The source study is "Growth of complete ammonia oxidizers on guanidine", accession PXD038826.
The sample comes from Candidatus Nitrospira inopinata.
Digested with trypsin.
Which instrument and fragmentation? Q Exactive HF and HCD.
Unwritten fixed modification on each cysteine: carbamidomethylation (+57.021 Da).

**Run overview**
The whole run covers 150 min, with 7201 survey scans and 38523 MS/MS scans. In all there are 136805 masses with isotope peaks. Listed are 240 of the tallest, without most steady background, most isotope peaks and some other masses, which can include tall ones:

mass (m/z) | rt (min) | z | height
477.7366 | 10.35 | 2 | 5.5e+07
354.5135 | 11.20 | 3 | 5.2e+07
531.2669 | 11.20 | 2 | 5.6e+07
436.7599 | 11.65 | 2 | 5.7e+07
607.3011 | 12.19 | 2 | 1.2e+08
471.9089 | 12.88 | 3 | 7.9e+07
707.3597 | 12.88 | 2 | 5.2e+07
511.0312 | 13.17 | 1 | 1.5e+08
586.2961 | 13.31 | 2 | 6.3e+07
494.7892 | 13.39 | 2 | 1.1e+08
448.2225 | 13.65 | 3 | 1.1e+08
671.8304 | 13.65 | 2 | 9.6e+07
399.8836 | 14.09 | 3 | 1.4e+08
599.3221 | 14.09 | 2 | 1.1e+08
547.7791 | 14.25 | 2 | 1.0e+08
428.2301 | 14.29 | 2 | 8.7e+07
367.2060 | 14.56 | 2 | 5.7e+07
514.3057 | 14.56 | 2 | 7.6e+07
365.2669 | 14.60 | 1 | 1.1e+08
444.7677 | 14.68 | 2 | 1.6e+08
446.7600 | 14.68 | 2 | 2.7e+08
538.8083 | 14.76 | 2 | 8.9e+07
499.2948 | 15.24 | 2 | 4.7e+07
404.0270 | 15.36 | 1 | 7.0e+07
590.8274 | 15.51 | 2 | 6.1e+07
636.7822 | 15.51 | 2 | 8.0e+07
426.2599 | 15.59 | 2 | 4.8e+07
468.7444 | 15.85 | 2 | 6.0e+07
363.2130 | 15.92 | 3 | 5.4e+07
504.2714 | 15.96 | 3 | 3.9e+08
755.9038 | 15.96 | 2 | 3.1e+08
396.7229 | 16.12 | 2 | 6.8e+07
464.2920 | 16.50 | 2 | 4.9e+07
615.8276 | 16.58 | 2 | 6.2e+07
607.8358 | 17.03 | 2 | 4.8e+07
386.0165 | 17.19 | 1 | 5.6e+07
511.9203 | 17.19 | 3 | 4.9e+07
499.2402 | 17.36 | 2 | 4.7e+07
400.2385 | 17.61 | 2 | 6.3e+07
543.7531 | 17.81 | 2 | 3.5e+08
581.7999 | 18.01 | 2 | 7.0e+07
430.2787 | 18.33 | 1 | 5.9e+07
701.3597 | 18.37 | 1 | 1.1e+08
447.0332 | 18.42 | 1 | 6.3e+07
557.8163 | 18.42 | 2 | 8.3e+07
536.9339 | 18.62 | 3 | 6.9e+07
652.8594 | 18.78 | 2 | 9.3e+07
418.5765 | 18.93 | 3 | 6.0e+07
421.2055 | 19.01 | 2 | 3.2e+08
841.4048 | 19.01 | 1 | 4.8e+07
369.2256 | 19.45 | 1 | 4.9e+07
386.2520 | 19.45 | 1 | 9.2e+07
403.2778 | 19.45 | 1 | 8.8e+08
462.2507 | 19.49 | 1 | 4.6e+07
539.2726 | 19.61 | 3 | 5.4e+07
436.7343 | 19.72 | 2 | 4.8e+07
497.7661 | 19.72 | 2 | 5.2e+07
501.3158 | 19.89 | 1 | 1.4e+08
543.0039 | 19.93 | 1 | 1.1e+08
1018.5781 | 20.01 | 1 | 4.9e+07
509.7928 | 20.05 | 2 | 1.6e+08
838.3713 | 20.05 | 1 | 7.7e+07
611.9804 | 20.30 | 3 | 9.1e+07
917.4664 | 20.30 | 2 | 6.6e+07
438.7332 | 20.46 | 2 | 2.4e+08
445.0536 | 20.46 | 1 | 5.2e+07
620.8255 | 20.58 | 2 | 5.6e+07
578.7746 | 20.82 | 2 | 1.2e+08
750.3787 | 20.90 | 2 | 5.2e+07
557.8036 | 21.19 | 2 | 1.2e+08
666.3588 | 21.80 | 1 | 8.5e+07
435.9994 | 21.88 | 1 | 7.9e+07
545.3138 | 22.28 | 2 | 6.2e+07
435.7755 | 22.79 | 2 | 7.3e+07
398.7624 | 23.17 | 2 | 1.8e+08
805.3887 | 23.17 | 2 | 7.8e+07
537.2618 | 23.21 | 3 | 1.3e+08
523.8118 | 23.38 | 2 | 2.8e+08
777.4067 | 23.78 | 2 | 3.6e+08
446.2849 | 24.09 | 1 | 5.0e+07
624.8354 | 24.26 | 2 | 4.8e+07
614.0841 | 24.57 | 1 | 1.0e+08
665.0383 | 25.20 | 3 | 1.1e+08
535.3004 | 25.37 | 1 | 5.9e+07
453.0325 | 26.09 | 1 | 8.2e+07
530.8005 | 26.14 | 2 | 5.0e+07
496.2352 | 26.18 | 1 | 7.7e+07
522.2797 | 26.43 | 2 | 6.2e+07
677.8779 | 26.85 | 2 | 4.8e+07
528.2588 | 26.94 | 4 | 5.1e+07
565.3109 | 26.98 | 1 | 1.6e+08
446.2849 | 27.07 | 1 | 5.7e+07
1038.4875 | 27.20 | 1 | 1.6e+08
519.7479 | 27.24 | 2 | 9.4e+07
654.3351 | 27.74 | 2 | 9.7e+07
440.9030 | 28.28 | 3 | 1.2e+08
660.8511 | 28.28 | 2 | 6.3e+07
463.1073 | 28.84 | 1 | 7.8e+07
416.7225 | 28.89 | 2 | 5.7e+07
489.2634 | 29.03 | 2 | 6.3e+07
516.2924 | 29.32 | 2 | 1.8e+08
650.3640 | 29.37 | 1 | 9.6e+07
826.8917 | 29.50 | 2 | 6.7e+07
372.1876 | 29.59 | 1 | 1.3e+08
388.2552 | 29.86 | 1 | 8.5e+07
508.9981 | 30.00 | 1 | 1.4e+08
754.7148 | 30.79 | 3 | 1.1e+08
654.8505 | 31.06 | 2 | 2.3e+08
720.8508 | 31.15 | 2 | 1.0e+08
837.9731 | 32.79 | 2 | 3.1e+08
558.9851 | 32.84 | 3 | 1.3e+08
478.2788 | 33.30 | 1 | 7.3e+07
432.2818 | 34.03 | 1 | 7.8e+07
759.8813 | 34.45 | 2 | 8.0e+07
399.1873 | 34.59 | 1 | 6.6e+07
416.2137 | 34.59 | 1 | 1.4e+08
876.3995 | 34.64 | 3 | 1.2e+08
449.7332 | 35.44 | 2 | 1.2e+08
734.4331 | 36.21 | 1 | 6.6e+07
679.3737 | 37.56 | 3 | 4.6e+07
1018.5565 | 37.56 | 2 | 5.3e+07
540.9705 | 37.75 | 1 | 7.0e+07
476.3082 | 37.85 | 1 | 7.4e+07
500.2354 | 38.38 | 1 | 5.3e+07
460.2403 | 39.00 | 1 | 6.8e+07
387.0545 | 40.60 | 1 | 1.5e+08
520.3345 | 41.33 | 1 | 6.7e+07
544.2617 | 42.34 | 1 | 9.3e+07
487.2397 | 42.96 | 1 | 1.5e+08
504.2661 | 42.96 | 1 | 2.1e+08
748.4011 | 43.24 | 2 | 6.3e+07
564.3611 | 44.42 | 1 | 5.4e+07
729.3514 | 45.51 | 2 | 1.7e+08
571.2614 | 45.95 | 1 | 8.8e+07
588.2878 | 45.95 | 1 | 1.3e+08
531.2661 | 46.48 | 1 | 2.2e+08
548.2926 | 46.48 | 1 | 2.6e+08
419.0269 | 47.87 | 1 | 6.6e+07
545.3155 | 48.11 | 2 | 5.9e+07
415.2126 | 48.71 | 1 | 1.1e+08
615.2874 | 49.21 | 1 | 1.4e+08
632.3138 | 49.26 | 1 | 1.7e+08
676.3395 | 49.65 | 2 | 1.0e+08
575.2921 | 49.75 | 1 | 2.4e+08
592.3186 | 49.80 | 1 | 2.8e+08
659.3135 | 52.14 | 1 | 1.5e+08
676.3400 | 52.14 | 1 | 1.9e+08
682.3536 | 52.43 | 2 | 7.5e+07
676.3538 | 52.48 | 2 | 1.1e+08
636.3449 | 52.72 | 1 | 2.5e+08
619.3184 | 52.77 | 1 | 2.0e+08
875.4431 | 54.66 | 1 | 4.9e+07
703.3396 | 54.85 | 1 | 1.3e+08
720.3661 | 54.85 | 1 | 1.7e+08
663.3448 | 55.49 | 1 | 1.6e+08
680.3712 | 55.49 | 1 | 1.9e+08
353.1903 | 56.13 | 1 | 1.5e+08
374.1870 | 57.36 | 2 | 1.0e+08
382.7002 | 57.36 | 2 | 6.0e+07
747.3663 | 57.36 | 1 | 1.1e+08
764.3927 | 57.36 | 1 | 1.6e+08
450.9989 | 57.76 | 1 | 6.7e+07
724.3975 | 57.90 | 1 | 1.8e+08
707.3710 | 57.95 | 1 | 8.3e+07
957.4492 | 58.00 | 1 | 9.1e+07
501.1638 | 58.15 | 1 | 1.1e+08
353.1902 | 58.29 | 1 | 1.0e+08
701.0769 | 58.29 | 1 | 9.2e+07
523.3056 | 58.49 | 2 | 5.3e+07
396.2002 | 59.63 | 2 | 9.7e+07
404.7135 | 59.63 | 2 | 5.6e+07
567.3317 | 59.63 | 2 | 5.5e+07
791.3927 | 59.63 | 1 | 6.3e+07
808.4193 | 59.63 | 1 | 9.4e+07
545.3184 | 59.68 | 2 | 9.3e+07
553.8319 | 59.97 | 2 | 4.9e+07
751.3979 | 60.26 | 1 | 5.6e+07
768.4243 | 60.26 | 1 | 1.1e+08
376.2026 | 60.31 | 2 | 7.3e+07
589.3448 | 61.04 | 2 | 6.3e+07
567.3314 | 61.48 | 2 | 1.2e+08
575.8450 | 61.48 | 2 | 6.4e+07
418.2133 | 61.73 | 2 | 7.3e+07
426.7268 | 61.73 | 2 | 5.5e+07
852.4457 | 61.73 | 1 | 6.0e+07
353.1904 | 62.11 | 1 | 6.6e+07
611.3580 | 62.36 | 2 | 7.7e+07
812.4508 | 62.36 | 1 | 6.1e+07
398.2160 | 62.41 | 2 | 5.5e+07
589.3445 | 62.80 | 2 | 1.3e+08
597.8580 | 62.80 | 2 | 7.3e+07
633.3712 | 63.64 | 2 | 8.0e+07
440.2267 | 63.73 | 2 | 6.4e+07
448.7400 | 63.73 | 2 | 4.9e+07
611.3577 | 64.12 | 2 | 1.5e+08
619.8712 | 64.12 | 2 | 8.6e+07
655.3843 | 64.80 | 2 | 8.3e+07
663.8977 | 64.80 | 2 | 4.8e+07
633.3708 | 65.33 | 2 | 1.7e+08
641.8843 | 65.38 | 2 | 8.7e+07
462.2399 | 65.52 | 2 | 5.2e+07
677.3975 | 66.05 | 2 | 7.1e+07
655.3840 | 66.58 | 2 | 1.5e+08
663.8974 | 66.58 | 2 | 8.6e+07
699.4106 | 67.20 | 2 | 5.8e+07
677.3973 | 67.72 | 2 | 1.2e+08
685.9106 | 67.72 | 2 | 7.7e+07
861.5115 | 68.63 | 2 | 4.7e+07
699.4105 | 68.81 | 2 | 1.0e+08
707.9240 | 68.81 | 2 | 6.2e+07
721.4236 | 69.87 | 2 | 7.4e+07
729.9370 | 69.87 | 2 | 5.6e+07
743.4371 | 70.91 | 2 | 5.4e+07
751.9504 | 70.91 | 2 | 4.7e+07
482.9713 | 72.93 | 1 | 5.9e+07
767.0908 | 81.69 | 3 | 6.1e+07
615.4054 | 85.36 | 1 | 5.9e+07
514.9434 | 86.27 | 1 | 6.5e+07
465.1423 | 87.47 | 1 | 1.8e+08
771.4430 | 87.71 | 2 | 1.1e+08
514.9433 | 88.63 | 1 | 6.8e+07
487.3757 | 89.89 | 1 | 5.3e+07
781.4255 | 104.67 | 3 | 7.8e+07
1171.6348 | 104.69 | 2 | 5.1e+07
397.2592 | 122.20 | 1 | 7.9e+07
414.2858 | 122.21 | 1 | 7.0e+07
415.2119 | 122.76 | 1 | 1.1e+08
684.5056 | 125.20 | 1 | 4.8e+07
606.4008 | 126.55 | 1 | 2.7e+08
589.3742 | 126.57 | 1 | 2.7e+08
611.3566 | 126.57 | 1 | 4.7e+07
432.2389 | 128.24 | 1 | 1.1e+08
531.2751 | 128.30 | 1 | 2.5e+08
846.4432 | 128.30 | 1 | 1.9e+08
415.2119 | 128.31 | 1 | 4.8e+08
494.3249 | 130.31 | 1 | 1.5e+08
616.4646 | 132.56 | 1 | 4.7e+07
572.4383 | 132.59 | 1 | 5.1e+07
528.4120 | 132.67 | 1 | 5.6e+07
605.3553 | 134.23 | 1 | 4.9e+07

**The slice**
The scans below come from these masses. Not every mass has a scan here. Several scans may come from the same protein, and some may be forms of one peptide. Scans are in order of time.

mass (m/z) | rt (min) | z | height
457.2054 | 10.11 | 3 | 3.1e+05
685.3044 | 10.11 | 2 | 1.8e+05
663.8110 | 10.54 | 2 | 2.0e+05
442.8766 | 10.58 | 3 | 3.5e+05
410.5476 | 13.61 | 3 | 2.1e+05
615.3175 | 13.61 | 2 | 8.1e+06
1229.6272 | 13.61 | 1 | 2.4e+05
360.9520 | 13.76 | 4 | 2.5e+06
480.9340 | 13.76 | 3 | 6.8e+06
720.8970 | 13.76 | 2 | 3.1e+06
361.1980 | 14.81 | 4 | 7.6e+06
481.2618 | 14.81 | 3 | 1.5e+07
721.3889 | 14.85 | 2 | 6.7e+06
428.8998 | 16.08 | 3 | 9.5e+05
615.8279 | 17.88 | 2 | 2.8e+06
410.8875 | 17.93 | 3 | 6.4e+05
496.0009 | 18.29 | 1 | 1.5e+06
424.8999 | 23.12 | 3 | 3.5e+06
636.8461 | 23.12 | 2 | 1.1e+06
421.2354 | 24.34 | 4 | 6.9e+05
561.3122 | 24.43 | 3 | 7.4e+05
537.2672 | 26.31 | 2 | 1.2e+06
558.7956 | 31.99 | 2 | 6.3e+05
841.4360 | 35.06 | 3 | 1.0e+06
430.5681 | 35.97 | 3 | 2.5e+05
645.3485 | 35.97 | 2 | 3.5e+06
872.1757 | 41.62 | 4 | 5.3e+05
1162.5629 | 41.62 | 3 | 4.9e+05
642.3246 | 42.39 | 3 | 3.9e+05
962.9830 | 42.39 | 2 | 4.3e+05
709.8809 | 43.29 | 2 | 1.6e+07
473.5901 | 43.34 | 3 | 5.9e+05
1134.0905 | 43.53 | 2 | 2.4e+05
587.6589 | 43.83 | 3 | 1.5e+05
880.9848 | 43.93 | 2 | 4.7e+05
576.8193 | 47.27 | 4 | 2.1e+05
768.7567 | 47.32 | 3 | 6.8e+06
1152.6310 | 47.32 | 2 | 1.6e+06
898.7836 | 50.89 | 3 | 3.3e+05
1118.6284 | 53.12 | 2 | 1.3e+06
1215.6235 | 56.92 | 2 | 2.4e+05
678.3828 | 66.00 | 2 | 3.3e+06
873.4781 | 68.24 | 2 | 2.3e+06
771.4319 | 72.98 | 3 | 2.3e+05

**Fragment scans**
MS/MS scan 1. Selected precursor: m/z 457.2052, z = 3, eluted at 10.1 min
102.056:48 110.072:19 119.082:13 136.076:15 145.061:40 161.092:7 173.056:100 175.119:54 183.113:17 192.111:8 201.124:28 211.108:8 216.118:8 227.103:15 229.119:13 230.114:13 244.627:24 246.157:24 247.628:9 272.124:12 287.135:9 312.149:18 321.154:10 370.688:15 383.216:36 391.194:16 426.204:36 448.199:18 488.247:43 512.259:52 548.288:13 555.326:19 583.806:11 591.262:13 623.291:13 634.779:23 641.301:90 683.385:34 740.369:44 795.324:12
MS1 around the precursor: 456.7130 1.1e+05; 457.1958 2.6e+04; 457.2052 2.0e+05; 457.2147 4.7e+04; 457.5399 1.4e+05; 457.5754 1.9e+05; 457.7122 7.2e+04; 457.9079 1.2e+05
Matched peaks:
175.119 → y1
391.194 → y3
488.247 → y4
244.627 → y4++
591.262 → y10++
634.779 → y11++
795.324 → b7
161.092 → a2
136.076 → imm(Y)
Possible sequences:
1) TSDRDYGSPTDR (99%)

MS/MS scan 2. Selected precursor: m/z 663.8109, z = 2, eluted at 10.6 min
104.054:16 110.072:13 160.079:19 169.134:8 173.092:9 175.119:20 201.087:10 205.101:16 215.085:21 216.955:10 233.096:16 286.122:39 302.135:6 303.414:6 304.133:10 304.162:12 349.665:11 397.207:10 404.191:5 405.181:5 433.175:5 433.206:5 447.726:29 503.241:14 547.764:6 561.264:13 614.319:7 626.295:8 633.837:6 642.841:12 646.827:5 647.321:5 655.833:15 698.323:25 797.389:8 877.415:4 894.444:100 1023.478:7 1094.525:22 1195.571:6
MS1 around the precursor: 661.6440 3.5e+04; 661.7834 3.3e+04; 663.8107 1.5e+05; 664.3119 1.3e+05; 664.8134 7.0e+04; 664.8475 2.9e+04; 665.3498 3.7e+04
Matched peaks:
175.119 → y1
304.162 → y2
433.206 → y3
561.264 → y4
698.323 → y5
349.665 → y5++
797.389 → y6
894.444 → y7
447.726 → y7++
1023.478 → y8
1094.525 → y9
547.764 → y9++
1195.571 → y10
233.096 → b2
304.133 → b3
433.175 → b4
877.415 → y7-NH3
503.241 → y8-H2O++
215.085 → b2-H2O
286.122 → b3-H2O
205.101 → a2
405.181 → a4
173.092 → internal TA
201.087 → internal AE
302.135 → internal TAE
397.207 → internal AEPV
104.054 → imm(M)
110.072 → imm(H)
Possible sequences:
1) MTAEPVHQEER (99%)

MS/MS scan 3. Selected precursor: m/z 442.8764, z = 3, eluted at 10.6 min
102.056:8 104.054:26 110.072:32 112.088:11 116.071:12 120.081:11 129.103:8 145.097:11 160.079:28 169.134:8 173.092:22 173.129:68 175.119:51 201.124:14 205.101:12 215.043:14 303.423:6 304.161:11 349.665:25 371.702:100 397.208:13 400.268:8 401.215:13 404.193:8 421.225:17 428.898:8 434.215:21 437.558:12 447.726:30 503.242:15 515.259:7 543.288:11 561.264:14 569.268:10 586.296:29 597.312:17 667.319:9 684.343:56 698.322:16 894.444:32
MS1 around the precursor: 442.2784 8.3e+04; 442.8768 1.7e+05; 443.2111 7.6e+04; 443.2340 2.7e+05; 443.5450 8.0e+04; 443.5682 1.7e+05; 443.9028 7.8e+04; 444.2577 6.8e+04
The same neutral mass as scan 2, in a different charge state and at about the same time. The peaks in common include that scan's y1, y2, y4, y5, y5++, y7 and y7++.
Matched peaks:
175.119 → y1
304.161 → y2
561.264 → y4
698.322 → y5
349.665 → y5++
894.444 → y7
447.726 → y7++
503.242 → y8-H2O++
205.101 → a2
397.208 → internal AEPV
102.056 → imm(E)
104.054 → imm(M)
110.072 → imm(H)
112.088 → imm(R-NH3)
Possible sequences:
1) MTAEPVHQEER (99%)

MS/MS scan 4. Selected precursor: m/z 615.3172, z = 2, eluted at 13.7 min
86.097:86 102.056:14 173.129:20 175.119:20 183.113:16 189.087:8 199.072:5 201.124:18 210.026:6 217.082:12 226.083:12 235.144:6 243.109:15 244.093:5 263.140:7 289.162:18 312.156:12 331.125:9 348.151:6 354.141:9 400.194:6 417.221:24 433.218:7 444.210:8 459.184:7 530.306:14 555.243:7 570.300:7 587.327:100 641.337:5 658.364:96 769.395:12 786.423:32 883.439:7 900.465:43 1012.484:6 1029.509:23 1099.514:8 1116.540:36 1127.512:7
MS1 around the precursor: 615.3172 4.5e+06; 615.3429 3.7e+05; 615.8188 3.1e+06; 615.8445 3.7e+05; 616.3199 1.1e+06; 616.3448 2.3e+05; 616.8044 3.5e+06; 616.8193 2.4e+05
Matched peaks:
175.119 → y1
289.162 → y2
417.221 → y3
530.306 → y4
587.327 → y5
658.364 → y6
786.423 → y7
900.465 → y8
1029.509 → y9
1116.540 → y10
201.124 → b2
444.210 → b4
400.194 → y3-NH3
570.300 → y5-NH3
641.337 → y6-NH3
769.395 → y7-NH3
883.439 → y8-NH3
1012.484 → y9-NH3
1099.514 → y10-NH3
183.113 → b2-H2O
312.156 → b3-H2O
555.243 → b5-NH3
173.129 → a2
189.087 → internal SE-CO
199.072 → internal SE-H2O
217.082 → internal SE
226.083 → internal EN-H2O
243.109 → internal NQ
244.093 → internal EN
331.125 → internal SEN
459.184 → internal SENQ
86.097 → imm(L/I)
102.056 → imm(E)
Possible sequences:
1) ISENQAGLQNR (99%)

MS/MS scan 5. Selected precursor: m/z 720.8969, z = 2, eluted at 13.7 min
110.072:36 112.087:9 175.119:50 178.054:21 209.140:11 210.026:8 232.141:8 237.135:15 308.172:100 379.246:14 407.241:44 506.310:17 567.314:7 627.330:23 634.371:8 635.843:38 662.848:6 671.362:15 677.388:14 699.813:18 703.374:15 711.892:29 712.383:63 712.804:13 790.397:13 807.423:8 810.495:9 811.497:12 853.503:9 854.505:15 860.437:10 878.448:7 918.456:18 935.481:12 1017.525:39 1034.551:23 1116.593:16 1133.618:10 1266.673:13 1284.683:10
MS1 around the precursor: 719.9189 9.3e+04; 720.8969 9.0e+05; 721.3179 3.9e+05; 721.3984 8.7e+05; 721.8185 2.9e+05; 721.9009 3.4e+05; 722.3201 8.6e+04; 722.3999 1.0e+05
Matched peaks:
175.119 → y1
807.423 → y7
935.481 → y8
1034.551 → y9
1133.618 → y10
567.314 → y10++
635.843 → y11++
671.362 → y12++
308.172 → b3
407.241 → b4
506.310 → b5
634.371 → b6
1266.673 → b12
790.397 → y7-NH3
918.456 → y8-NH3
1017.525 → y9-NH3
1116.593 → y10-NH3
627.330 → y11-NH3++
662.848 → y12-NH3++
379.246 → a4
711.892 → precursor-H2O++
712.383 → precursor-NH3++
209.140 → internal HV-CO
237.135 → internal HV
110.072 → imm(H)
112.087 → imm(R-NH3)
Possible sequences:
1) VAHVVQSAFNGRR (99%)

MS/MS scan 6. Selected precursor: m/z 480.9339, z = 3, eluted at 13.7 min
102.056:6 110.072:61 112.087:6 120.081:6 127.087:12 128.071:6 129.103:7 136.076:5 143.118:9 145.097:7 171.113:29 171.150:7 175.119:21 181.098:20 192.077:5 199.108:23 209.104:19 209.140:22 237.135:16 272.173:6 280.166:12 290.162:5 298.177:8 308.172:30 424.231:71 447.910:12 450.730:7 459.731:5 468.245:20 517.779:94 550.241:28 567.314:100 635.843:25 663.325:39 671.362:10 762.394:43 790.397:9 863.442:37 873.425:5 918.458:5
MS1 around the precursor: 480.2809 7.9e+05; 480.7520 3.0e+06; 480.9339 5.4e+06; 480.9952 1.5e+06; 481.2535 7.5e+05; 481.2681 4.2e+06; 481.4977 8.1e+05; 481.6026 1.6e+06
The same neutral mass as scan 5, at another charge and at about the same time. The peaks in common include that scan's b3, y1, y10++, y11++ and y12++.
Matched peaks:
175.119 → y1
468.245 → y8++
517.779 → y9++
567.314 → y10++
635.843 → y11++
424.231 → y11+++
671.362 → y12++
447.910 → y12+++
171.113 → b2
308.172 → b3
790.397 → y7-NH3
918.458 → y8-NH3
459.731 → y8-NH3++
290.162 → b3-H2O
143.118 → a2
209.104 → internal AH
209.140 → internal HV-CO
237.135 → internal HV
110.072 → imm(H)
112.087 → imm(R-NH3)
120.081 → imm(F)
Possible sequences:
1) VAHVVQSAFNGRR (99%)

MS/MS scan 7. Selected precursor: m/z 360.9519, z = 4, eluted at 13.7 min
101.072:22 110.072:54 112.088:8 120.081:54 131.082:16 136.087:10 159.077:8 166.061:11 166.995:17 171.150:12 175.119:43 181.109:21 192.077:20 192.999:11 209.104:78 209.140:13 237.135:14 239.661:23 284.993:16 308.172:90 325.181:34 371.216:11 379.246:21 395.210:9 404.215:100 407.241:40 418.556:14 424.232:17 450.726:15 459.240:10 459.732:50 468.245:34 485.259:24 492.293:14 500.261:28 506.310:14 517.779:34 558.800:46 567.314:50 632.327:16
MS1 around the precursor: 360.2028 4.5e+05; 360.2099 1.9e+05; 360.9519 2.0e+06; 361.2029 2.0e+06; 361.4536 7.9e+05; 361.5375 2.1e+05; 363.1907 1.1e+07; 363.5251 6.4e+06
Same neutral mass as scan 5, at another charge and at about the same time. Recurring here: that scan's b3, b4, b5, y1 and y10++.
Matched peaks:
175.119 → y1
325.181 → y5++
404.215 → y7++
468.245 → y8++
517.779 → y9++
567.314 → y10++
424.232 → y11+++
308.172 → b3
407.241 → b4
506.310 → b5
371.216 → y3-NH3
485.259 → y4-NH3
632.327 → y5-NH3
395.210 → y7-H2O++
459.240 → y8-H2O++
459.732 → y8-NH3++
558.800 → y10-NH3++
379.246 → a4
131.082 → internal SA-CO
159.077 → internal SA
181.109 → internal AH-CO
209.104 → internal AH
209.140 → internal HV-CO
237.135 → internal HV
101.072 → imm(Q)
110.072 → imm(H)
112.088 → imm(R-NH3)
120.081 → imm(F)
Possible sequences:
1) VAHVVQSAFNGRR (99%)

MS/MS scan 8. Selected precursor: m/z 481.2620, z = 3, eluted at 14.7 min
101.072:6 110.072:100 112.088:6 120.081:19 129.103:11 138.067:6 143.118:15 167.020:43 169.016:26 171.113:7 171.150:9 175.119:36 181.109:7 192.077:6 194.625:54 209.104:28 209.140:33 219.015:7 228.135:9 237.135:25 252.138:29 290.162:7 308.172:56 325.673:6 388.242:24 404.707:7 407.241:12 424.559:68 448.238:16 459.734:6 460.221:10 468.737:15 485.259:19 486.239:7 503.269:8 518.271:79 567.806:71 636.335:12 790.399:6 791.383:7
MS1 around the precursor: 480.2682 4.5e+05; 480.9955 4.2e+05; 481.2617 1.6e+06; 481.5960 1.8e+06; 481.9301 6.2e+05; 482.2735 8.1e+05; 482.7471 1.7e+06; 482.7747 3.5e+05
Relative to scan 6, this peptide measures about 0.98 Da heavier. Recurring here: that scan's b2, b3 and y1. Shifted by that mass, divided by the ion's charge: scan 6's y8++ to 468.737, y9++ to 518.271, y10++ to 567.806, y11++ to 636.335, y11+++ to 424.559.
Matched peaks:
175.119 → y1
388.242 → y3
194.625 → y3++
503.269 → y4
252.138 → y4++
325.673 → y5++
404.707 → y7++
468.737 → y8++
518.271 → y9++
567.806 → y10++
636.335 → y11++
424.559 → y11+++
448.238 → y12+++
171.113 → b2
308.172 → b3
407.241 → b4
485.259 → y4-H2O
486.239 → y4-NH3
790.399 → y7-H2O
791.383 → y7-NH3
459.734 → y8-H2O++
460.221 → y8-NH3++
290.162 → b3-H2O
143.118 → a2
181.109 → internal AH-CO
209.104 → internal AH
209.140 → internal HV-CO
228.135 → internal VQ
237.135 → internal HV
101.072 → imm(Q)
110.072 → imm(H)
112.088 → imm(R-NH3)
120.081 → imm(F)
Possible sequences:
1) VAHVVQSAFN[+0.9840]GRR (99%)

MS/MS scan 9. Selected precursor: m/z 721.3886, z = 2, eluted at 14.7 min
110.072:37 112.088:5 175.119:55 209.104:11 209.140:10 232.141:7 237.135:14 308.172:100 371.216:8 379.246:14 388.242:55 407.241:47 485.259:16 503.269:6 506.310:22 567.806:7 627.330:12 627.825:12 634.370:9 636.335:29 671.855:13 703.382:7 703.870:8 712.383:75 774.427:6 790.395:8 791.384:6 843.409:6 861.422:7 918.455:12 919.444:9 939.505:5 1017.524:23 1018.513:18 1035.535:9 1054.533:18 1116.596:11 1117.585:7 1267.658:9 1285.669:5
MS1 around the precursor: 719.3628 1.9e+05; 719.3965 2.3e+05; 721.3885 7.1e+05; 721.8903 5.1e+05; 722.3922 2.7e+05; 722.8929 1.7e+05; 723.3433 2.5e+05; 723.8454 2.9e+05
The same neutral mass as scan 8, at another charge and at about the same time. Recurring here: scan 8's b3, b4, y1, y3, y4, y10++ and y11++.
Matched peaks:
175.119 → y1
388.242 → y3
503.269 → y4
1035.535 → y9
567.806 → y10++
636.335 → y11++
671.855 → y12++
308.172 → b3
407.241 → b4
506.310 → b5
634.370 → b6
939.505 → b9
1054.533 → b10
1267.658 → b12
371.216 → y3-NH3
485.259 → y4-H2O
790.395 → y7-H2O
791.384 → y7-NH3
918.455 → y8-H2O
919.444 → y8-NH3
1017.524 → y9-H2O
1018.513 → y9-NH3
1116.596 → y10-H2O
1117.585 → y10-NH3
627.330 → y11-H2O++
627.825 → y11-NH3++
774.427 → b8-H2O
379.246 → a4
712.383 → precursor-H2O++
209.104 → internal AH
209.140 → internal HV-CO
237.135 → internal HV
110.072 → imm(H)
112.088 → imm(R-NH3)
Possible sequences:
1) VAHVVQSAFN[+0.9840]GRR (99%)

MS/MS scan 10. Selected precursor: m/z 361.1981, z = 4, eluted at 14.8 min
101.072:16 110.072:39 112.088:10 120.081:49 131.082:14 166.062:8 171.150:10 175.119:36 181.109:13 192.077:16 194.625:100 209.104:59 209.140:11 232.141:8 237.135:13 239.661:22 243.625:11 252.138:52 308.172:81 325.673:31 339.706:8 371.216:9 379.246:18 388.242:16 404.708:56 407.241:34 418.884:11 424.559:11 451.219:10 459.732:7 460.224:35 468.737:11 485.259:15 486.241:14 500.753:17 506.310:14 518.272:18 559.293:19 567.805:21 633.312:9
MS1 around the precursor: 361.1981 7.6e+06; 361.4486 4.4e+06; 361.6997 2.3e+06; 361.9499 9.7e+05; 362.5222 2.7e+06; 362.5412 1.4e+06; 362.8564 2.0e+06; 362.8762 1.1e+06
Same neutral mass as scan 9, in a different charge state and at about the same time. Recurring here: scan 9's b3, b4, b5, y1, y3 and y10++.
Matched peaks:
175.119 → y1
388.242 → y3
194.625 → y3++
252.138 → y4++
325.673 → y5++
404.708 → y7++
468.737 → y8++
518.272 → y9++
567.805 → y10++
424.559 → y11+++
308.172 → b3
407.241 → b4
506.310 → b5
371.216 → y3-NH3
485.259 → y4-H2O
486.241 → y4-NH3
243.625 → y4-NH3++
633.312 → y5-NH3
459.732 → y8-H2O++
460.224 → y8-NH3++
559.293 → y10-NH3++
379.246 → a4
181.109 → internal AH-CO
209.104 → internal AH
209.140 → internal HV-CO
237.135 → internal HV
101.072 → imm(Q)
110.072 → imm(H)
112.088 → imm(R-NH3)
120.081 → imm(F)
Possible sequences:
1) VAHVVQSAFN[+0.9840]GRR (99%)

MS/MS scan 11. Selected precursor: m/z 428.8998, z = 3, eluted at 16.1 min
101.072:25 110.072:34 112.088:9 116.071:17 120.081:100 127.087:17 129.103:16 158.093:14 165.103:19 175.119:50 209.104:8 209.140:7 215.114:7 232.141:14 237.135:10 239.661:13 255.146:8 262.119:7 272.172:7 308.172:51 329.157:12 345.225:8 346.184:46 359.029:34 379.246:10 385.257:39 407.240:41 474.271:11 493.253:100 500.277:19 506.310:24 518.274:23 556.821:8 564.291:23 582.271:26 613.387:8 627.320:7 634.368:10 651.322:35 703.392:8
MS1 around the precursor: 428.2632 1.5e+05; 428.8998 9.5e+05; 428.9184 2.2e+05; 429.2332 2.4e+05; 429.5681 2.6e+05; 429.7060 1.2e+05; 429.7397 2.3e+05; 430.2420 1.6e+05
Against scan 7, the neutral mass is about 156.10 Da lighter. Recurring here: scan 7's b3, b4, b5 and y1.
Matched peaks:
175.119 → y1
232.141 → y2
346.184 → y3
493.253 → y4
564.291 → y5
651.322 → y6
308.172 → b3
407.240 → b4
506.310 → b5
634.368 → b6
158.093 → y1-NH3
215.114 → y2-NH3
329.157 → y3-NH3
703.392 → b7-H2O
518.274 → b10-H2O++
379.246 → a4
209.104 → internal AH
209.140 → internal HV-CO
237.135 → internal HV
262.119 → internal FN
101.072 → imm(Q)
110.072 → imm(H)
112.088 → imm(R-NH3)
120.081 → imm(F)
Possible sequences:
1) VAHVVQSAFNGR (99%)

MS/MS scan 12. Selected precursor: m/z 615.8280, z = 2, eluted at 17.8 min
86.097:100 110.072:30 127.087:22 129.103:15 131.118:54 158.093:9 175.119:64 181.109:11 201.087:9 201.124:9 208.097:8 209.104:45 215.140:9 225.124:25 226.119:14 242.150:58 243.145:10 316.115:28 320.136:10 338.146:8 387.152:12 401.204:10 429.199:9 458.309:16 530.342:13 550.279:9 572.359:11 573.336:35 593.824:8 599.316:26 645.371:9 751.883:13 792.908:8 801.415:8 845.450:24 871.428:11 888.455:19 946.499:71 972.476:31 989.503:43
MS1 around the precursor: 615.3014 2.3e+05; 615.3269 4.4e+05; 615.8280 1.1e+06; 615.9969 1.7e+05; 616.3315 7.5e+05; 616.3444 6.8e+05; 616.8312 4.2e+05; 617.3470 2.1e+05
Matched peaks:
175.119 → y1
530.342 → y4
645.371 → y5
888.455 → y8
989.503 → y9
242.150 → b2
158.093 → y1-NH3
871.428 → y8-NH3
972.476 → y9-NH3
550.279 → y10-H2O++
225.124 → b2-NH3
316.115 → internal EDA
429.199 → internal EDAL
86.097 → imm(L/I)
Possible sequences:
1) LQTGGEDALK[+43.0058]R (85%)

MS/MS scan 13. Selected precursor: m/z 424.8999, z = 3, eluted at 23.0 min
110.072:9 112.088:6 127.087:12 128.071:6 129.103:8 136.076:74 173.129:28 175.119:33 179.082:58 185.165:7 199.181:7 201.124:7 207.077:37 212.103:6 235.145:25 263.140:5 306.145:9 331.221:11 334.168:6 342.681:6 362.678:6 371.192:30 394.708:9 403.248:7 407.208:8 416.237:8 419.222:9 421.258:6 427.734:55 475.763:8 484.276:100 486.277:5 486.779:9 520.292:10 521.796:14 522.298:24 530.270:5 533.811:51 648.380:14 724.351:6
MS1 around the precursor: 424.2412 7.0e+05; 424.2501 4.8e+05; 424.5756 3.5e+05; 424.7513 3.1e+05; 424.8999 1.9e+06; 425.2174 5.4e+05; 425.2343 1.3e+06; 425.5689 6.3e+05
Matched peaks:
175.119 → y1
331.221 → y2
342.681 → y5++
371.192 → y6++
427.734 → y7++
484.276 → y8++
533.811 → y9++
207.077 → b1
306.145 → b2
530.270 → y4-NH3
334.168 → y5-NH3++
724.351 → y6-NH3
362.678 → y6-NH3++
475.763 → y8-NH3++
179.082 → a1
421.258 → internal ILGH
110.072 → imm(H)
112.088 → imm(R-NH3)
136.076 → imm(Y)
Possible sequences:
1) [+43.0058]-YVILGHSERR (90%)

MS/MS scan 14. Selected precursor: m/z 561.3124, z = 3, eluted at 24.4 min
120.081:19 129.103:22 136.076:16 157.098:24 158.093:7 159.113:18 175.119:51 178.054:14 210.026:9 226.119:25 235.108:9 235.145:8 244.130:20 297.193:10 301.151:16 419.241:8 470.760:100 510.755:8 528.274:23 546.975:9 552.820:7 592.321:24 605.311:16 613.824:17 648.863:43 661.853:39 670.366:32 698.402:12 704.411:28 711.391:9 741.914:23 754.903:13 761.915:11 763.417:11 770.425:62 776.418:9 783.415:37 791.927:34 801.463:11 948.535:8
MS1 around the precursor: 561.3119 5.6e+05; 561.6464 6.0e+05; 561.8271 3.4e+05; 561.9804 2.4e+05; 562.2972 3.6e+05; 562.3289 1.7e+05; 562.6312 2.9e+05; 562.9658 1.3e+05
Matched peaks:
175.119 → y1
470.760 → y7++
528.274 → y8++
613.824 → y9++
670.366 → y10++
763.417 → y12++
791.927 → y13++
157.098 → b2
244.130 → b3
158.093 → y1-NH3
776.418 → y6-NH3
605.311 → y9-NH3++
661.853 → y10-NH3++
711.391 → y11-NH3++
754.903 → y12-NH3++
783.415 → y13-NH3++
226.119 → b3-H2O
129.103 → a2
120.081 → imm(F)
Possible sequences:
1) VGSVLK[+43.0058]DFPERHVR (85%)

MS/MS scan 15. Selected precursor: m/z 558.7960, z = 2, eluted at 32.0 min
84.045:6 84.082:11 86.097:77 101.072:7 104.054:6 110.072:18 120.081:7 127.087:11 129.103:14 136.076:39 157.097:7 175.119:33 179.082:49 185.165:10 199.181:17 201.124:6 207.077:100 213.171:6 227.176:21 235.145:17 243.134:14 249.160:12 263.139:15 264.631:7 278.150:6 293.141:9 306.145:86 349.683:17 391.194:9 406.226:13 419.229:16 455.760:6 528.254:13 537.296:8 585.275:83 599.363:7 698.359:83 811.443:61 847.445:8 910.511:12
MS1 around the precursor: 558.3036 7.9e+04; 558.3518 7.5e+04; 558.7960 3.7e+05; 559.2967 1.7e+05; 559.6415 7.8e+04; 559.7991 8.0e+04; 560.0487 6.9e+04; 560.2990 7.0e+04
Against scan 13, this peptide measures about 156.10 Da lighter. Shared peaks include scan 13's b1, b2 and y1. Shifted by that mass, divided by the ion's charge: that scan's y5++ to 264.631 (y4++ here), y6++ to 293.141 (y5++ here), y7++ to 349.683 (y6++ here), y8++ to 406.226 (y7++ here), y9++ to 455.760 (y8++ here).
Matched peaks:
175.119 → y1
391.194 → y3
528.254 → y4
264.631 → y4++
585.275 → y5
293.141 → y5++
698.359 → y6
349.683 → y6++
811.443 → y7
406.226 → y7++
910.511 → y8
455.760 → y8++
207.077 → b1
306.145 → b2
419.229 → b3
179.082 → a1
278.150 → a2
199.181 → internal IL-CO
227.176 → internal IL
84.045 → imm(E-H2O)
86.097 → imm(L/I)
110.072 → imm(H)
136.076 → imm(Y)
Possible sequences:
1) [+43.0058]-YVILGHSER (90%)

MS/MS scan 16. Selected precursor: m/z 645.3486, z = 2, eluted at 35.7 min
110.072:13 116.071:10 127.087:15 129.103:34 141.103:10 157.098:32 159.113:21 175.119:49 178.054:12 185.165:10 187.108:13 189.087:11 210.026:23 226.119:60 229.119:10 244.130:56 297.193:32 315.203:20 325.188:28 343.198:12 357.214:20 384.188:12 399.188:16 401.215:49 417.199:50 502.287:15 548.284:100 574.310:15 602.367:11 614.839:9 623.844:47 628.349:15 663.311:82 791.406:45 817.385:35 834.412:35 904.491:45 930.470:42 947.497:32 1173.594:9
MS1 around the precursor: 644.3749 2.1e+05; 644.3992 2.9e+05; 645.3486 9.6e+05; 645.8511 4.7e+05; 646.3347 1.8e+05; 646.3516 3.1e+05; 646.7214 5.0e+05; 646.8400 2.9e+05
Compared with scan 14, this peptide measures about 392.23 Da lighter. Shared peaks include that scan's b2, b3 and y1.
Matched peaks:
175.119 → y1
401.215 → y3
548.284 → y4
663.311 → y5
834.412 → y6
947.497 → y7
157.098 → b2
244.130 → b3
343.198 → b4
384.188 → y3-NH3
817.385 → y6-NH3
930.470 → y7-NH3
1173.594 → y10-NH3
226.119 → b3-H2O
325.188 → b4-H2O
129.103 → a2
315.203 → a4
159.113 → internal SV-CO
187.108 → internal SV
357.214 → internal GSVL
Possible sequences:
1) VGSVLK[+43.0058]DFPER (90%)

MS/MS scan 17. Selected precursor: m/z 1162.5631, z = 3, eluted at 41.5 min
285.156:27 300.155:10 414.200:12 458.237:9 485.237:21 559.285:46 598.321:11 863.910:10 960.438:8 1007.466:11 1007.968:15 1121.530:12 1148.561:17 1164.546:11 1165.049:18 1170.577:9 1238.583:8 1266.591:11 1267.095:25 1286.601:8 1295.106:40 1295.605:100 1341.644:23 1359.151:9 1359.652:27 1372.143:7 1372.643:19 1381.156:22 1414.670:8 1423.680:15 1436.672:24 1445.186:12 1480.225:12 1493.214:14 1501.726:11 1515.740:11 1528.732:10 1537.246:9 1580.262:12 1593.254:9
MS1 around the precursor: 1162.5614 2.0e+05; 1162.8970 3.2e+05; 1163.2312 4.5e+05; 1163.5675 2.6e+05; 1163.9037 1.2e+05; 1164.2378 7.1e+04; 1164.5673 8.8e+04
Matched peaks:
458.237 → y4
559.285 → y5
960.438 → y9
1170.577 → y11
1341.644 → y13
863.910 → y17++
1007.466 → y20++
1164.546 → y24++
1266.591 → y26++
1295.106 → y27++
285.156 → b3
414.200 → b4
485.237 → b5
598.321 → b6
1286.601 → y27-NH3++
1372.143 → y28-NH3++
300.155 → internal AVE
1007.968 → y20++ isotope
1165.049 → y24++ isotope
1267.095 → y26++ isotope
1295.605 → y27++ isotope
1372.643 → y28-NH3++ isotope
Possible sequences:
1) NAVEALQK[+43.0058]GGFSGAVSAEGRGDGNPIATNDTPEGR (25%)

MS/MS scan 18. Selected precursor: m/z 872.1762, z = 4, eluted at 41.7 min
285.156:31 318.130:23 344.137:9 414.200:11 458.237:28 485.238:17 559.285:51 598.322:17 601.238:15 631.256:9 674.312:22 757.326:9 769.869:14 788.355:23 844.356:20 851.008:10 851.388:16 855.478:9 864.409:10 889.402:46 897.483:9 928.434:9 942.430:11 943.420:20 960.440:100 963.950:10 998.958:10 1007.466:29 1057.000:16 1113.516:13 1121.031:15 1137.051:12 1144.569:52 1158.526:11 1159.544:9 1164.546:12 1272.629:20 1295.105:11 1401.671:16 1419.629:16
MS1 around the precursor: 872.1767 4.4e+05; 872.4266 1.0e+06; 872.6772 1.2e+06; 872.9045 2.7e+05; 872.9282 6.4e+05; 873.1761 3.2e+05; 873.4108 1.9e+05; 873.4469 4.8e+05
Matched peaks:
458.237 → y4
559.285 → y5
674.312 → y6
788.355 → y7
889.402 → y8
960.440 → y9
928.434 → y18++
963.950 → y19++
1007.466 → y20++
1057.000 → y21++
1121.031 → y23++
1164.546 → y24++
1295.105 → y27++
285.156 → b3
414.200 → b4
485.238 → b5
598.322 → b6
897.483 → b8
942.430 → y9-H2O
943.420 → y9-NH3
998.958 → y20-NH3++
Possible sequences:
1) NAVEALQK[+43.0058]GGFSGAVSAEGRGDGNPIATNDTPEGR (90%)

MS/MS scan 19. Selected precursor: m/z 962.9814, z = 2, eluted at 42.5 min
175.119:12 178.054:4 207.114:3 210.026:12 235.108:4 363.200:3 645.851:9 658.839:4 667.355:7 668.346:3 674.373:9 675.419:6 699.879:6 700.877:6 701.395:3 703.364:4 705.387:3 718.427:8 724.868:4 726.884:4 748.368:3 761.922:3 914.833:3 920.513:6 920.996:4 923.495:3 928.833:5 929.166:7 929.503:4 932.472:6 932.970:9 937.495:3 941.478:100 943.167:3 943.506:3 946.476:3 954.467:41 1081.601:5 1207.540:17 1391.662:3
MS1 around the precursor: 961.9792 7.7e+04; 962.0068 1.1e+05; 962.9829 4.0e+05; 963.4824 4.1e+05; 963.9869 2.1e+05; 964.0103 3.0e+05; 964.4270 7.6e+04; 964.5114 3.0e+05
Matched peaks:
175.119 → y1
363.200 → y3
718.427 → y6
667.355 → y11++
724.868 → y12++
235.108 → b2
748.368 → b6
1207.540 → b10
1391.662 → b12
701.395 → y6-NH3
658.839 → y11-NH3++
207.114 → a2
954.467 → precursor-NH3++
Possible sequences:
1) SFLEDRWSADIAK[+43.0058]STR (90%)

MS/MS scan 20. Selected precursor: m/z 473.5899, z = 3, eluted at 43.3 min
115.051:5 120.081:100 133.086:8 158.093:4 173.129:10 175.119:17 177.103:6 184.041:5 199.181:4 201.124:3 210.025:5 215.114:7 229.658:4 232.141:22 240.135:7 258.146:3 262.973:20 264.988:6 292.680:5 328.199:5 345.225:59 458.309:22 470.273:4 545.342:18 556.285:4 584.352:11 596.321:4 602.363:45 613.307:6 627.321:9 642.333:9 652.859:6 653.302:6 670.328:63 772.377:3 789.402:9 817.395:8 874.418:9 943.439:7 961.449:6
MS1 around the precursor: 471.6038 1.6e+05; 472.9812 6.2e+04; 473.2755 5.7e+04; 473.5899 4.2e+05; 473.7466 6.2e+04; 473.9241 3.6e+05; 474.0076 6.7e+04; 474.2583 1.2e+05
Matched peaks:
175.119 → y1
232.141 → y2
345.225 → y3
458.309 → y4
229.658 → y4++
545.342 → y5
602.363 → y6
596.321 → y12++
652.859 → y13++
115.051 → b1
556.285 → b5
613.307 → b6
670.328 → b7
817.395 → b8
874.418 → b9
961.449 → b10
158.093 → y1-NH3
215.114 → y2-NH3
328.199 → y3-NH3
584.352 → y6-H2O
292.680 → y6-H2O++
653.302 → b7-NH3
943.439 → b10-H2O
642.333 → a7
789.402 → a8
173.129 → internal SI-CO
201.124 → internal SI
240.135 → internal GSI-H2O
258.146 → internal GSI
120.081 → imm(F)
Possible sequences:
1) [+43.0058]-AIRDGGGFGSIIGR (90%)

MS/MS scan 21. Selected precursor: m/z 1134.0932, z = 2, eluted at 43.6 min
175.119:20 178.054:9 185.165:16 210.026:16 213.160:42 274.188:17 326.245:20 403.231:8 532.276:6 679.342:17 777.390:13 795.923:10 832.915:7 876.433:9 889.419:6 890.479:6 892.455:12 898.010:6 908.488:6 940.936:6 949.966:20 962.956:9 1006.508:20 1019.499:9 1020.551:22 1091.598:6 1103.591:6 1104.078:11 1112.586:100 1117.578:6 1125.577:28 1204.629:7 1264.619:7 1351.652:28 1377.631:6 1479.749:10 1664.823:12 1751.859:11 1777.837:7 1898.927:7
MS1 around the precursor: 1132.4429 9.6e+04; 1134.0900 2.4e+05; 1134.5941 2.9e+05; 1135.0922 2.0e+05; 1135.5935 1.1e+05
Matched peaks: nothing assigned
Possible sequences: unassigned

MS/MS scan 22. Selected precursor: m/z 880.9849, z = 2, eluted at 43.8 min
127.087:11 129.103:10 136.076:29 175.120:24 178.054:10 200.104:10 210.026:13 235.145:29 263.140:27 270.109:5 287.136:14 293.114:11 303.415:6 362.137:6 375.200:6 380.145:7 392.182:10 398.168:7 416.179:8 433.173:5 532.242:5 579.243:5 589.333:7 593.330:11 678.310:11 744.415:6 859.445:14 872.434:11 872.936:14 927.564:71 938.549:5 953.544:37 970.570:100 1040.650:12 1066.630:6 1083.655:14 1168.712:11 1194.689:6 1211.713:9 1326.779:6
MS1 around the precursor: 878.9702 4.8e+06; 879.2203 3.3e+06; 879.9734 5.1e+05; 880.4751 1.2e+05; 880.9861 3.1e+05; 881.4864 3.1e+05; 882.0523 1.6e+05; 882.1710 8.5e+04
Matched peaks:
175.120 → y1
375.200 → y3
589.333 → y5
970.570 → y8
1083.655 → y9
1211.713 → y10
263.140 → b2
392.182 → b3
678.310 → b6
287.136 → y2-NH3
953.544 → y8-NH3
1066.630 → y9-NH3
1194.689 → y10-NH3
532.242 → b5-H2O
235.145 → a2
200.104 → internal AQ
293.114 → internal YE
362.137 → internal YES-H2O
380.145 → internal YES
416.179 → internal ESAQ
136.076 → imm(Y)
Possible sequences:
1) VYESAQIPIK[+43.0058]TLAER (85%)

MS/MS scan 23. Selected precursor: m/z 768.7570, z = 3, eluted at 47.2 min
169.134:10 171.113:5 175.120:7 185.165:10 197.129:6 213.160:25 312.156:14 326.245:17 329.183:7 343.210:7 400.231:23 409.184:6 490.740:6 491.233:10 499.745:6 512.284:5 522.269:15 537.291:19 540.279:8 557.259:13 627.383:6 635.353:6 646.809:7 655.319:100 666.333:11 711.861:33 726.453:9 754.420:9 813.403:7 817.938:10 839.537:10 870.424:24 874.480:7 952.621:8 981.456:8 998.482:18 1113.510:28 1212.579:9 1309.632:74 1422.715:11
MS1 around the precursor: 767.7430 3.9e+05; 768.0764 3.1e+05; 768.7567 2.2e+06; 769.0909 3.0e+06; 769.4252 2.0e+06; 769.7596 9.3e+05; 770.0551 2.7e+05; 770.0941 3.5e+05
Matched peaks:
175.120 → y1
343.210 → y3
400.231 → y4
537.291 → y5
666.333 → y6
813.403 → y7
870.424 → y8
998.482 → y9
499.745 → y9++
1113.510 → y10
557.259 → y10++
1212.579 → y11
1309.632 → y12
655.319 → y12++
1422.715 → y13
711.861 → y13++
817.938 → y15++
874.480 → y16++
171.113 → b2
329.183 → b4
981.456 → y9-NH3
490.740 → y9-H2O++
491.233 → y9-NH3++
646.809 → y12-NH3++
540.279 → b6-NH3
169.134 → internal PV-CO
185.165 → internal LV-CO
197.129 → internal PV
213.160 → internal LV
312.156 → internal PVD
326.245 → internal LVI
Possible sequences:
1) LGGTGK[+43.0058]LVILPVDQGFEHGPAR (90%)

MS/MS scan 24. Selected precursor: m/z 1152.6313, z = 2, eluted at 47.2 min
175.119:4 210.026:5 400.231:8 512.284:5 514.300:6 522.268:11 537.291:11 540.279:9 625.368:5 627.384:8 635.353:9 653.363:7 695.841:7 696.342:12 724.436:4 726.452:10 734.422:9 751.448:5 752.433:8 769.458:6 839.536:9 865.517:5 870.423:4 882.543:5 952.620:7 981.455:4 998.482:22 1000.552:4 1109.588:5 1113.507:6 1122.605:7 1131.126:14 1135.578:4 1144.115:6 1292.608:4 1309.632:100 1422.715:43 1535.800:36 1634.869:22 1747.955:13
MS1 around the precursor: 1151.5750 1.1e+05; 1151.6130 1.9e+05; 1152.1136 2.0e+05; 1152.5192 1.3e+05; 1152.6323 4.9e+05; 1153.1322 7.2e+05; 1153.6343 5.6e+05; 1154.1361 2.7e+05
Same neutral mass as scan 23, at another charge and at about the same time. Shared peaks include scan 23's y1, y4, y5, y8, y9, y10, y12 and y13.
Matched peaks:
175.119 → y1
400.231 → y4
537.291 → y5
870.423 → y8
998.482 → y9
1113.507 → y10
1309.632 → y12
1422.715 → y13
1535.800 → y14
1634.869 → y15
1747.955 → y16
769.458 → b8
882.543 → b9
981.455 → y9-NH3
1292.608 → y12-NH3
540.279 → b6-NH3
653.363 → b7-NH3
751.448 → b8-H2O
752.433 → b8-NH3
865.517 → b9-NH3
1144.115 → precursor-NH3++
Possible sequences:
1) LGGTGK[+43.0058]LVILPVDQGFEHGPAR (85%)

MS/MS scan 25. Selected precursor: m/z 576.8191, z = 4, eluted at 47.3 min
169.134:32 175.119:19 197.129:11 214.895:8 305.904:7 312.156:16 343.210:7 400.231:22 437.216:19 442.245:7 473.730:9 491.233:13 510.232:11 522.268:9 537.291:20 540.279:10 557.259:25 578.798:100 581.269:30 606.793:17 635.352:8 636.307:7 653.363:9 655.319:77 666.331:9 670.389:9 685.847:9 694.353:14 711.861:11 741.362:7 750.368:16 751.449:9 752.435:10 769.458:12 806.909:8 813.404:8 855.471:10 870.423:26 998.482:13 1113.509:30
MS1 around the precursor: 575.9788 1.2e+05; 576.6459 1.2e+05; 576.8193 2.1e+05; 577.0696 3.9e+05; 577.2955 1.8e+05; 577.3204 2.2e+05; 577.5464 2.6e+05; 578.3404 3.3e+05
Same neutral mass as scan 24, in a different charge state and at about the same time. A modification may sit on another residue here, which would move the fragments between the two sites. The peaks in common include scan 24's b8, y1, y4, y5, y8, y9 and y10.
Matched peaks:
175.119 → y1
343.210 → y3
400.231 → y4
537.291 → y5
666.331 → y6
813.404 → y7
870.423 → y8
998.482 → y9
1113.509 → y10
557.259 → y10++
606.793 → y11++
655.319 → y12++
437.216 → y12+++
711.861 → y13++
670.389 → b7
769.458 → b8
491.233 → y9-NH3++
540.279 → b6-NH3
653.363 → b7-NH3
751.449 → b8-H2O
752.435 → b8-NH3
169.134 → internal PV-CO
197.129 → internal PV
312.156 → internal PVD
Possible sequences:
1) [+43.0058]-LGGTGKLVILPVDQGFEHGPAR (50%)
2) LGGTGK[+43.0058]LVILPVDQGFEHGPAR (35%)
The peaks do not settle the modification site.

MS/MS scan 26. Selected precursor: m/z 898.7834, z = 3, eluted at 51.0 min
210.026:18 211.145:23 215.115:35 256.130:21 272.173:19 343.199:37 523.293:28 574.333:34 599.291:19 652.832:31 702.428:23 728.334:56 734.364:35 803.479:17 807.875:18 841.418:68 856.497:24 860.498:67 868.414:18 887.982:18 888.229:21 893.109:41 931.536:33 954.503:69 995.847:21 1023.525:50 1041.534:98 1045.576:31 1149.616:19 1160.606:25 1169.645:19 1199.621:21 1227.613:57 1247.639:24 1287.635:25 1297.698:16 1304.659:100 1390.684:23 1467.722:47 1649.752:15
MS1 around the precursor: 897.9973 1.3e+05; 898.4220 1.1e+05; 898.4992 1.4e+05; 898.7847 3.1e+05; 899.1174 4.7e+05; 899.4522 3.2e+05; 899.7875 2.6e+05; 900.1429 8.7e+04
Matched peaks:
574.333 → y5
702.428 → y6
803.479 → y7
860.498 → y8
931.536 → y9
1045.576 → y10
523.293 → y10++
1160.606 → y11
1247.639 → y12
1304.659 → y13
652.832 → y13++
1467.722 → y14
734.364 → y14++
599.291 → b5
728.334 → b6
841.418 → b7
954.503 → b8
1041.534 → b9
1227.613 → b10
1390.684 → b11
1649.752 → b14
1287.635 → y13-NH3
1023.525 → b9-H2O
1199.621 → a10
893.109 → precursor-NH3+++
Possible sequences:
1) [+43.0058]-GDRVQEILSWYGSDNAGTKTNLAR (85%)

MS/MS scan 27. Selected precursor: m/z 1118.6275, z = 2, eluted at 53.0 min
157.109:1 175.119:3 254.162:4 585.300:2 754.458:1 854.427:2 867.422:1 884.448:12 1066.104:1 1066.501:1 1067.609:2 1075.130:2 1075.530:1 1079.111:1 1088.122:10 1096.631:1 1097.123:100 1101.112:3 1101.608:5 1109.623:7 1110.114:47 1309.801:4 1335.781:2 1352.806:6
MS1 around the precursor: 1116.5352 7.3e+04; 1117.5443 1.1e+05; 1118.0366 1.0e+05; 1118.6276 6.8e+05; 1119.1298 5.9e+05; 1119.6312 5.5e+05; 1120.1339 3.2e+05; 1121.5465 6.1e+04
Matched peaks: nothing assigned
Possible sequences: unassigned

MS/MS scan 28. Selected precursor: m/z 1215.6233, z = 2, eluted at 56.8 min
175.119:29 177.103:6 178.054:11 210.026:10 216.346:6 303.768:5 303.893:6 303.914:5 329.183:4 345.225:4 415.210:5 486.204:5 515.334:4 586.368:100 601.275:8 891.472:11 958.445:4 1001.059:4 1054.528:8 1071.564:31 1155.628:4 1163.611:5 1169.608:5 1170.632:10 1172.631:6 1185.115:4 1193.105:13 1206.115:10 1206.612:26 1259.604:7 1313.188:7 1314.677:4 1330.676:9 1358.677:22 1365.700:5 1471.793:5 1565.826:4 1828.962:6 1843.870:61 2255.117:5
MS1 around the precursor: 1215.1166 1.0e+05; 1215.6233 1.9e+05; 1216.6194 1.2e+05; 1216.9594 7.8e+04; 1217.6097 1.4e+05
Matched peaks: nothing assigned
Possible sequences: no confident match

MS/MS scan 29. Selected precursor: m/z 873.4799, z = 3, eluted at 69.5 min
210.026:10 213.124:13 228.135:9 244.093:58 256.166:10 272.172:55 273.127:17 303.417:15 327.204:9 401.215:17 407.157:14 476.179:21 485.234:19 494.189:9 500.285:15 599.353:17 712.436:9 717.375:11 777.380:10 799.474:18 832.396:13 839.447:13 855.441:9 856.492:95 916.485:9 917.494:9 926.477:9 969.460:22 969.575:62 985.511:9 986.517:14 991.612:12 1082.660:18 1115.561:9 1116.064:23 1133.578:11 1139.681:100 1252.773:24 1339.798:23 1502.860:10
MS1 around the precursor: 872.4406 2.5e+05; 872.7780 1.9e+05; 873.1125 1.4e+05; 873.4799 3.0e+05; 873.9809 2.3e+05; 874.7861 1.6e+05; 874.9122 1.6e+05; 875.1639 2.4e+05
Matched peaks: nothing assigned
Possible sequences: unknown

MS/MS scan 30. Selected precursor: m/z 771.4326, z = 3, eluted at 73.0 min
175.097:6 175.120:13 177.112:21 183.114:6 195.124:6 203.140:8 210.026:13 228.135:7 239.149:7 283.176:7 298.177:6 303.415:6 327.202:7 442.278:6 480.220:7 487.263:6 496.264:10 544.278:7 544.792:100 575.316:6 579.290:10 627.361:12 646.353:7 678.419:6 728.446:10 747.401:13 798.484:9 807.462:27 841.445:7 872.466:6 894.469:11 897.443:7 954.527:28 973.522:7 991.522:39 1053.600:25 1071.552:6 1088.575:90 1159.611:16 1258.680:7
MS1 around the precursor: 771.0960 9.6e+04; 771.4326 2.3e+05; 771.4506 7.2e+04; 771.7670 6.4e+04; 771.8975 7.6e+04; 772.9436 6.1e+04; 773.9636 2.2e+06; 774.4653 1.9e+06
Matched peaks:
175.120 → y1
575.316 → y5
646.353 → y6
747.401 → y7
894.469 → y8
991.522 → y9
496.264 → y9++
1088.575 → y10
544.792 → y10++
1159.611 → y11
1258.680 → y12
678.419 → b7
807.462 → b8
954.527 → b9
1053.600 → b10
487.263 → y9-H2O++
1071.552 → y10-NH3
298.177 → internal PLS
544.278 → internal PAVEF
Possible sequences:
1) LPLSPAVEFVVAPPFTALESAR via the M+1 peak (99%)

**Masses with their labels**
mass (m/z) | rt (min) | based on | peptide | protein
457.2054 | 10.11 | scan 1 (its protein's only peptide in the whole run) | TSDRDYGSPTDR | Sulfatase-modifying factor enzyme-like domain-containing protein (A0A0S4KUE0) (rests on one peptide)
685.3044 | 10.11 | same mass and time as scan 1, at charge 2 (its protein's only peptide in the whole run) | TSDRDYGSPTDR | Sulfatase-modifying factor enzyme-like domain-containing protein (A0A0S4KUE0) (rests on one peptide)
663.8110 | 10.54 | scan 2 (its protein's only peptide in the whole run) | MTAEPVHQEER | MEKHLA domain-containing protein (A0A0S4KQZ1) (rests on one peptide)
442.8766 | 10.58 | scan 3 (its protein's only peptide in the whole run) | MTAEPVHQEER | MEKHLA domain-containing protein (A0A0S4KQZ1) (rests on one peptide)
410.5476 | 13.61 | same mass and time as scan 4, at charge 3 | ISENQAGLQNR | OmpA-like domain-containing protein (A0A0S4KTJ3)
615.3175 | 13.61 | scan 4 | ISENQAGLQNR | OmpA-like domain-containing protein (A0A0S4KTJ3)
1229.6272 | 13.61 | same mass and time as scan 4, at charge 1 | ISENQAGLQNR | OmpA-like domain-containing protein (A0A0S4KTJ3)
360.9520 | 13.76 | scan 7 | VAHVVQSAFNGRR | fbaB
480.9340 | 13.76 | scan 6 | VAHVVQSAFNGRR | fbaB
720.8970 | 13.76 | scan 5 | VAHVVQSAFNGRR | fbaB
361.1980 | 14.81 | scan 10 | VAHVVQSAFN[+0.9840]GRR | fbaB
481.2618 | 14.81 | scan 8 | VAHVVQSAFN[+0.9840]GRR | fbaB
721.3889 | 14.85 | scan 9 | VAHVVQSAFN[+0.9840]GRR | fbaB
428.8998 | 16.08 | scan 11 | VAHVVQSAFNGR | fbaB
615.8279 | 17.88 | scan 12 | LQTGGEDALK[+43.0058]R | OmpA-like domain-containing protein (A0A0S4KTJ3)
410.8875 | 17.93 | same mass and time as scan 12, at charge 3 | LQTGGEDALK[+43.0058]R | OmpA-like domain-containing protein (A0A0S4KTJ3)
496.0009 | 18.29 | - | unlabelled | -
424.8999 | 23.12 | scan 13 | [+43.0058]-YVILGHSERR | tpiA
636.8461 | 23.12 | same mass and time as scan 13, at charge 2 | [+43.0058]-YVILGHSERR | tpiA
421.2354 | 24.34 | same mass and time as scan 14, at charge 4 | VGSVLK[+43.0058]DFPERHVR | OmpA-like domain-containing protein (A0A0S4KTJ3)
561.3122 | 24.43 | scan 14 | VGSVLK[+43.0058]DFPERHVR | OmpA-like domain-containing protein (A0A0S4KTJ3)
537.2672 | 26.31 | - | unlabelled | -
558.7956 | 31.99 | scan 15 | [+43.0058]-YVILGHSER | tpiA
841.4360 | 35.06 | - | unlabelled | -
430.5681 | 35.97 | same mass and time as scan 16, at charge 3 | VGSVLK[+43.0058]DFPER | OmpA-like domain-containing protein (A0A0S4KTJ3)
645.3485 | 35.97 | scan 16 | VGSVLK[+43.0058]DFPER | OmpA-like domain-containing protein (A0A0S4KTJ3)
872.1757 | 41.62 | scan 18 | NAVEALQK[+43.0058]GGFSGAVSAEGRGDGNPIATNDTPEGR | OmpA-like domain-containing protein (A0A0S4KTJ3)
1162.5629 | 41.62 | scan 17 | NAVEALQK[+43.0058]GGFSGAVSAEGRGDGNPIATNDTPEGR (only a guess) | OmpA-like domain-containing protein (A0A0S4KTJ3), if the peptide is right
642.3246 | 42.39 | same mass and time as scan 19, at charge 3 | SFLEDRWSADIAK[+43.0058]STR | tpiA
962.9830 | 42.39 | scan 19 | SFLEDRWSADIAK[+43.0058]STR | tpiA
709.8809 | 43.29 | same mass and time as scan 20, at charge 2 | [+43.0058]-AIRDGGGFGSIIGR | fbaB
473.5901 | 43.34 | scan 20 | [+43.0058]-AIRDGGGFGSIIGR | fbaB
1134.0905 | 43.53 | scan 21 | unlabelled | -
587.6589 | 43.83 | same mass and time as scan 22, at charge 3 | VYESAQIPIK[+43.0058]TLAER | fbaB
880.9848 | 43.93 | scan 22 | VYESAQIPIK[+43.0058]TLAER | fbaB
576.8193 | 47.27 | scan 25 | [+43.0058]-LGGTGKLVILPVDQGFEHGPAR (site uncertain) | fbaB
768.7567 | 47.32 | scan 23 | LGGTGK[+43.0058]LVILPVDQGFEHGPAR | fbaB
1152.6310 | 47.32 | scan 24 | LGGTGK[+43.0058]LVILPVDQGFEHGPAR | fbaB
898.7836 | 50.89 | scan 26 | [+43.0058]-GDRVQEILSWYGSDNAGTKTNLAR | fbaB
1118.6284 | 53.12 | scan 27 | unlabelled | -
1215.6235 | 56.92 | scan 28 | unlabelled | -
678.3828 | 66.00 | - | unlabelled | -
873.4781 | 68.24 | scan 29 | unlabelled | -
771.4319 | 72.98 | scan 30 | LPLSPAVEFVVAPPFTALESAR via the M+1 peak | tpiA

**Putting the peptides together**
- Scans 4, 12, 14, 16 and 18: 5 peptides of OmpA-like domain-containing protein (NITINOP_1633, A0A0S4KTJ3, Candidatus Nitrospira). These scans cover residues 87-97, 146-170 and 201-235 of its 247 residues. Scan 17 may belong here too.
- Scans 5, 6, 7, 8, 9, 10, 11, 20, 22, 23, 24, 25 and 26: 6 peptides of fructose-bisphosphate aldolase (fbaB, A0A0S4KUF4, Candidatus Nitrospira). These scans cover residues 2-25, 32-53, 220-247 and 268-281 of its 307 residues.
- Scans 13, 15, 19 and 30: 4 peptides of Triosephosphate isomerase (tpiA, A0A0S4KUP0, Candidatus Nitrospira). These scans cover residues 30-51, 91-100 and 193-208 of its 258 residues.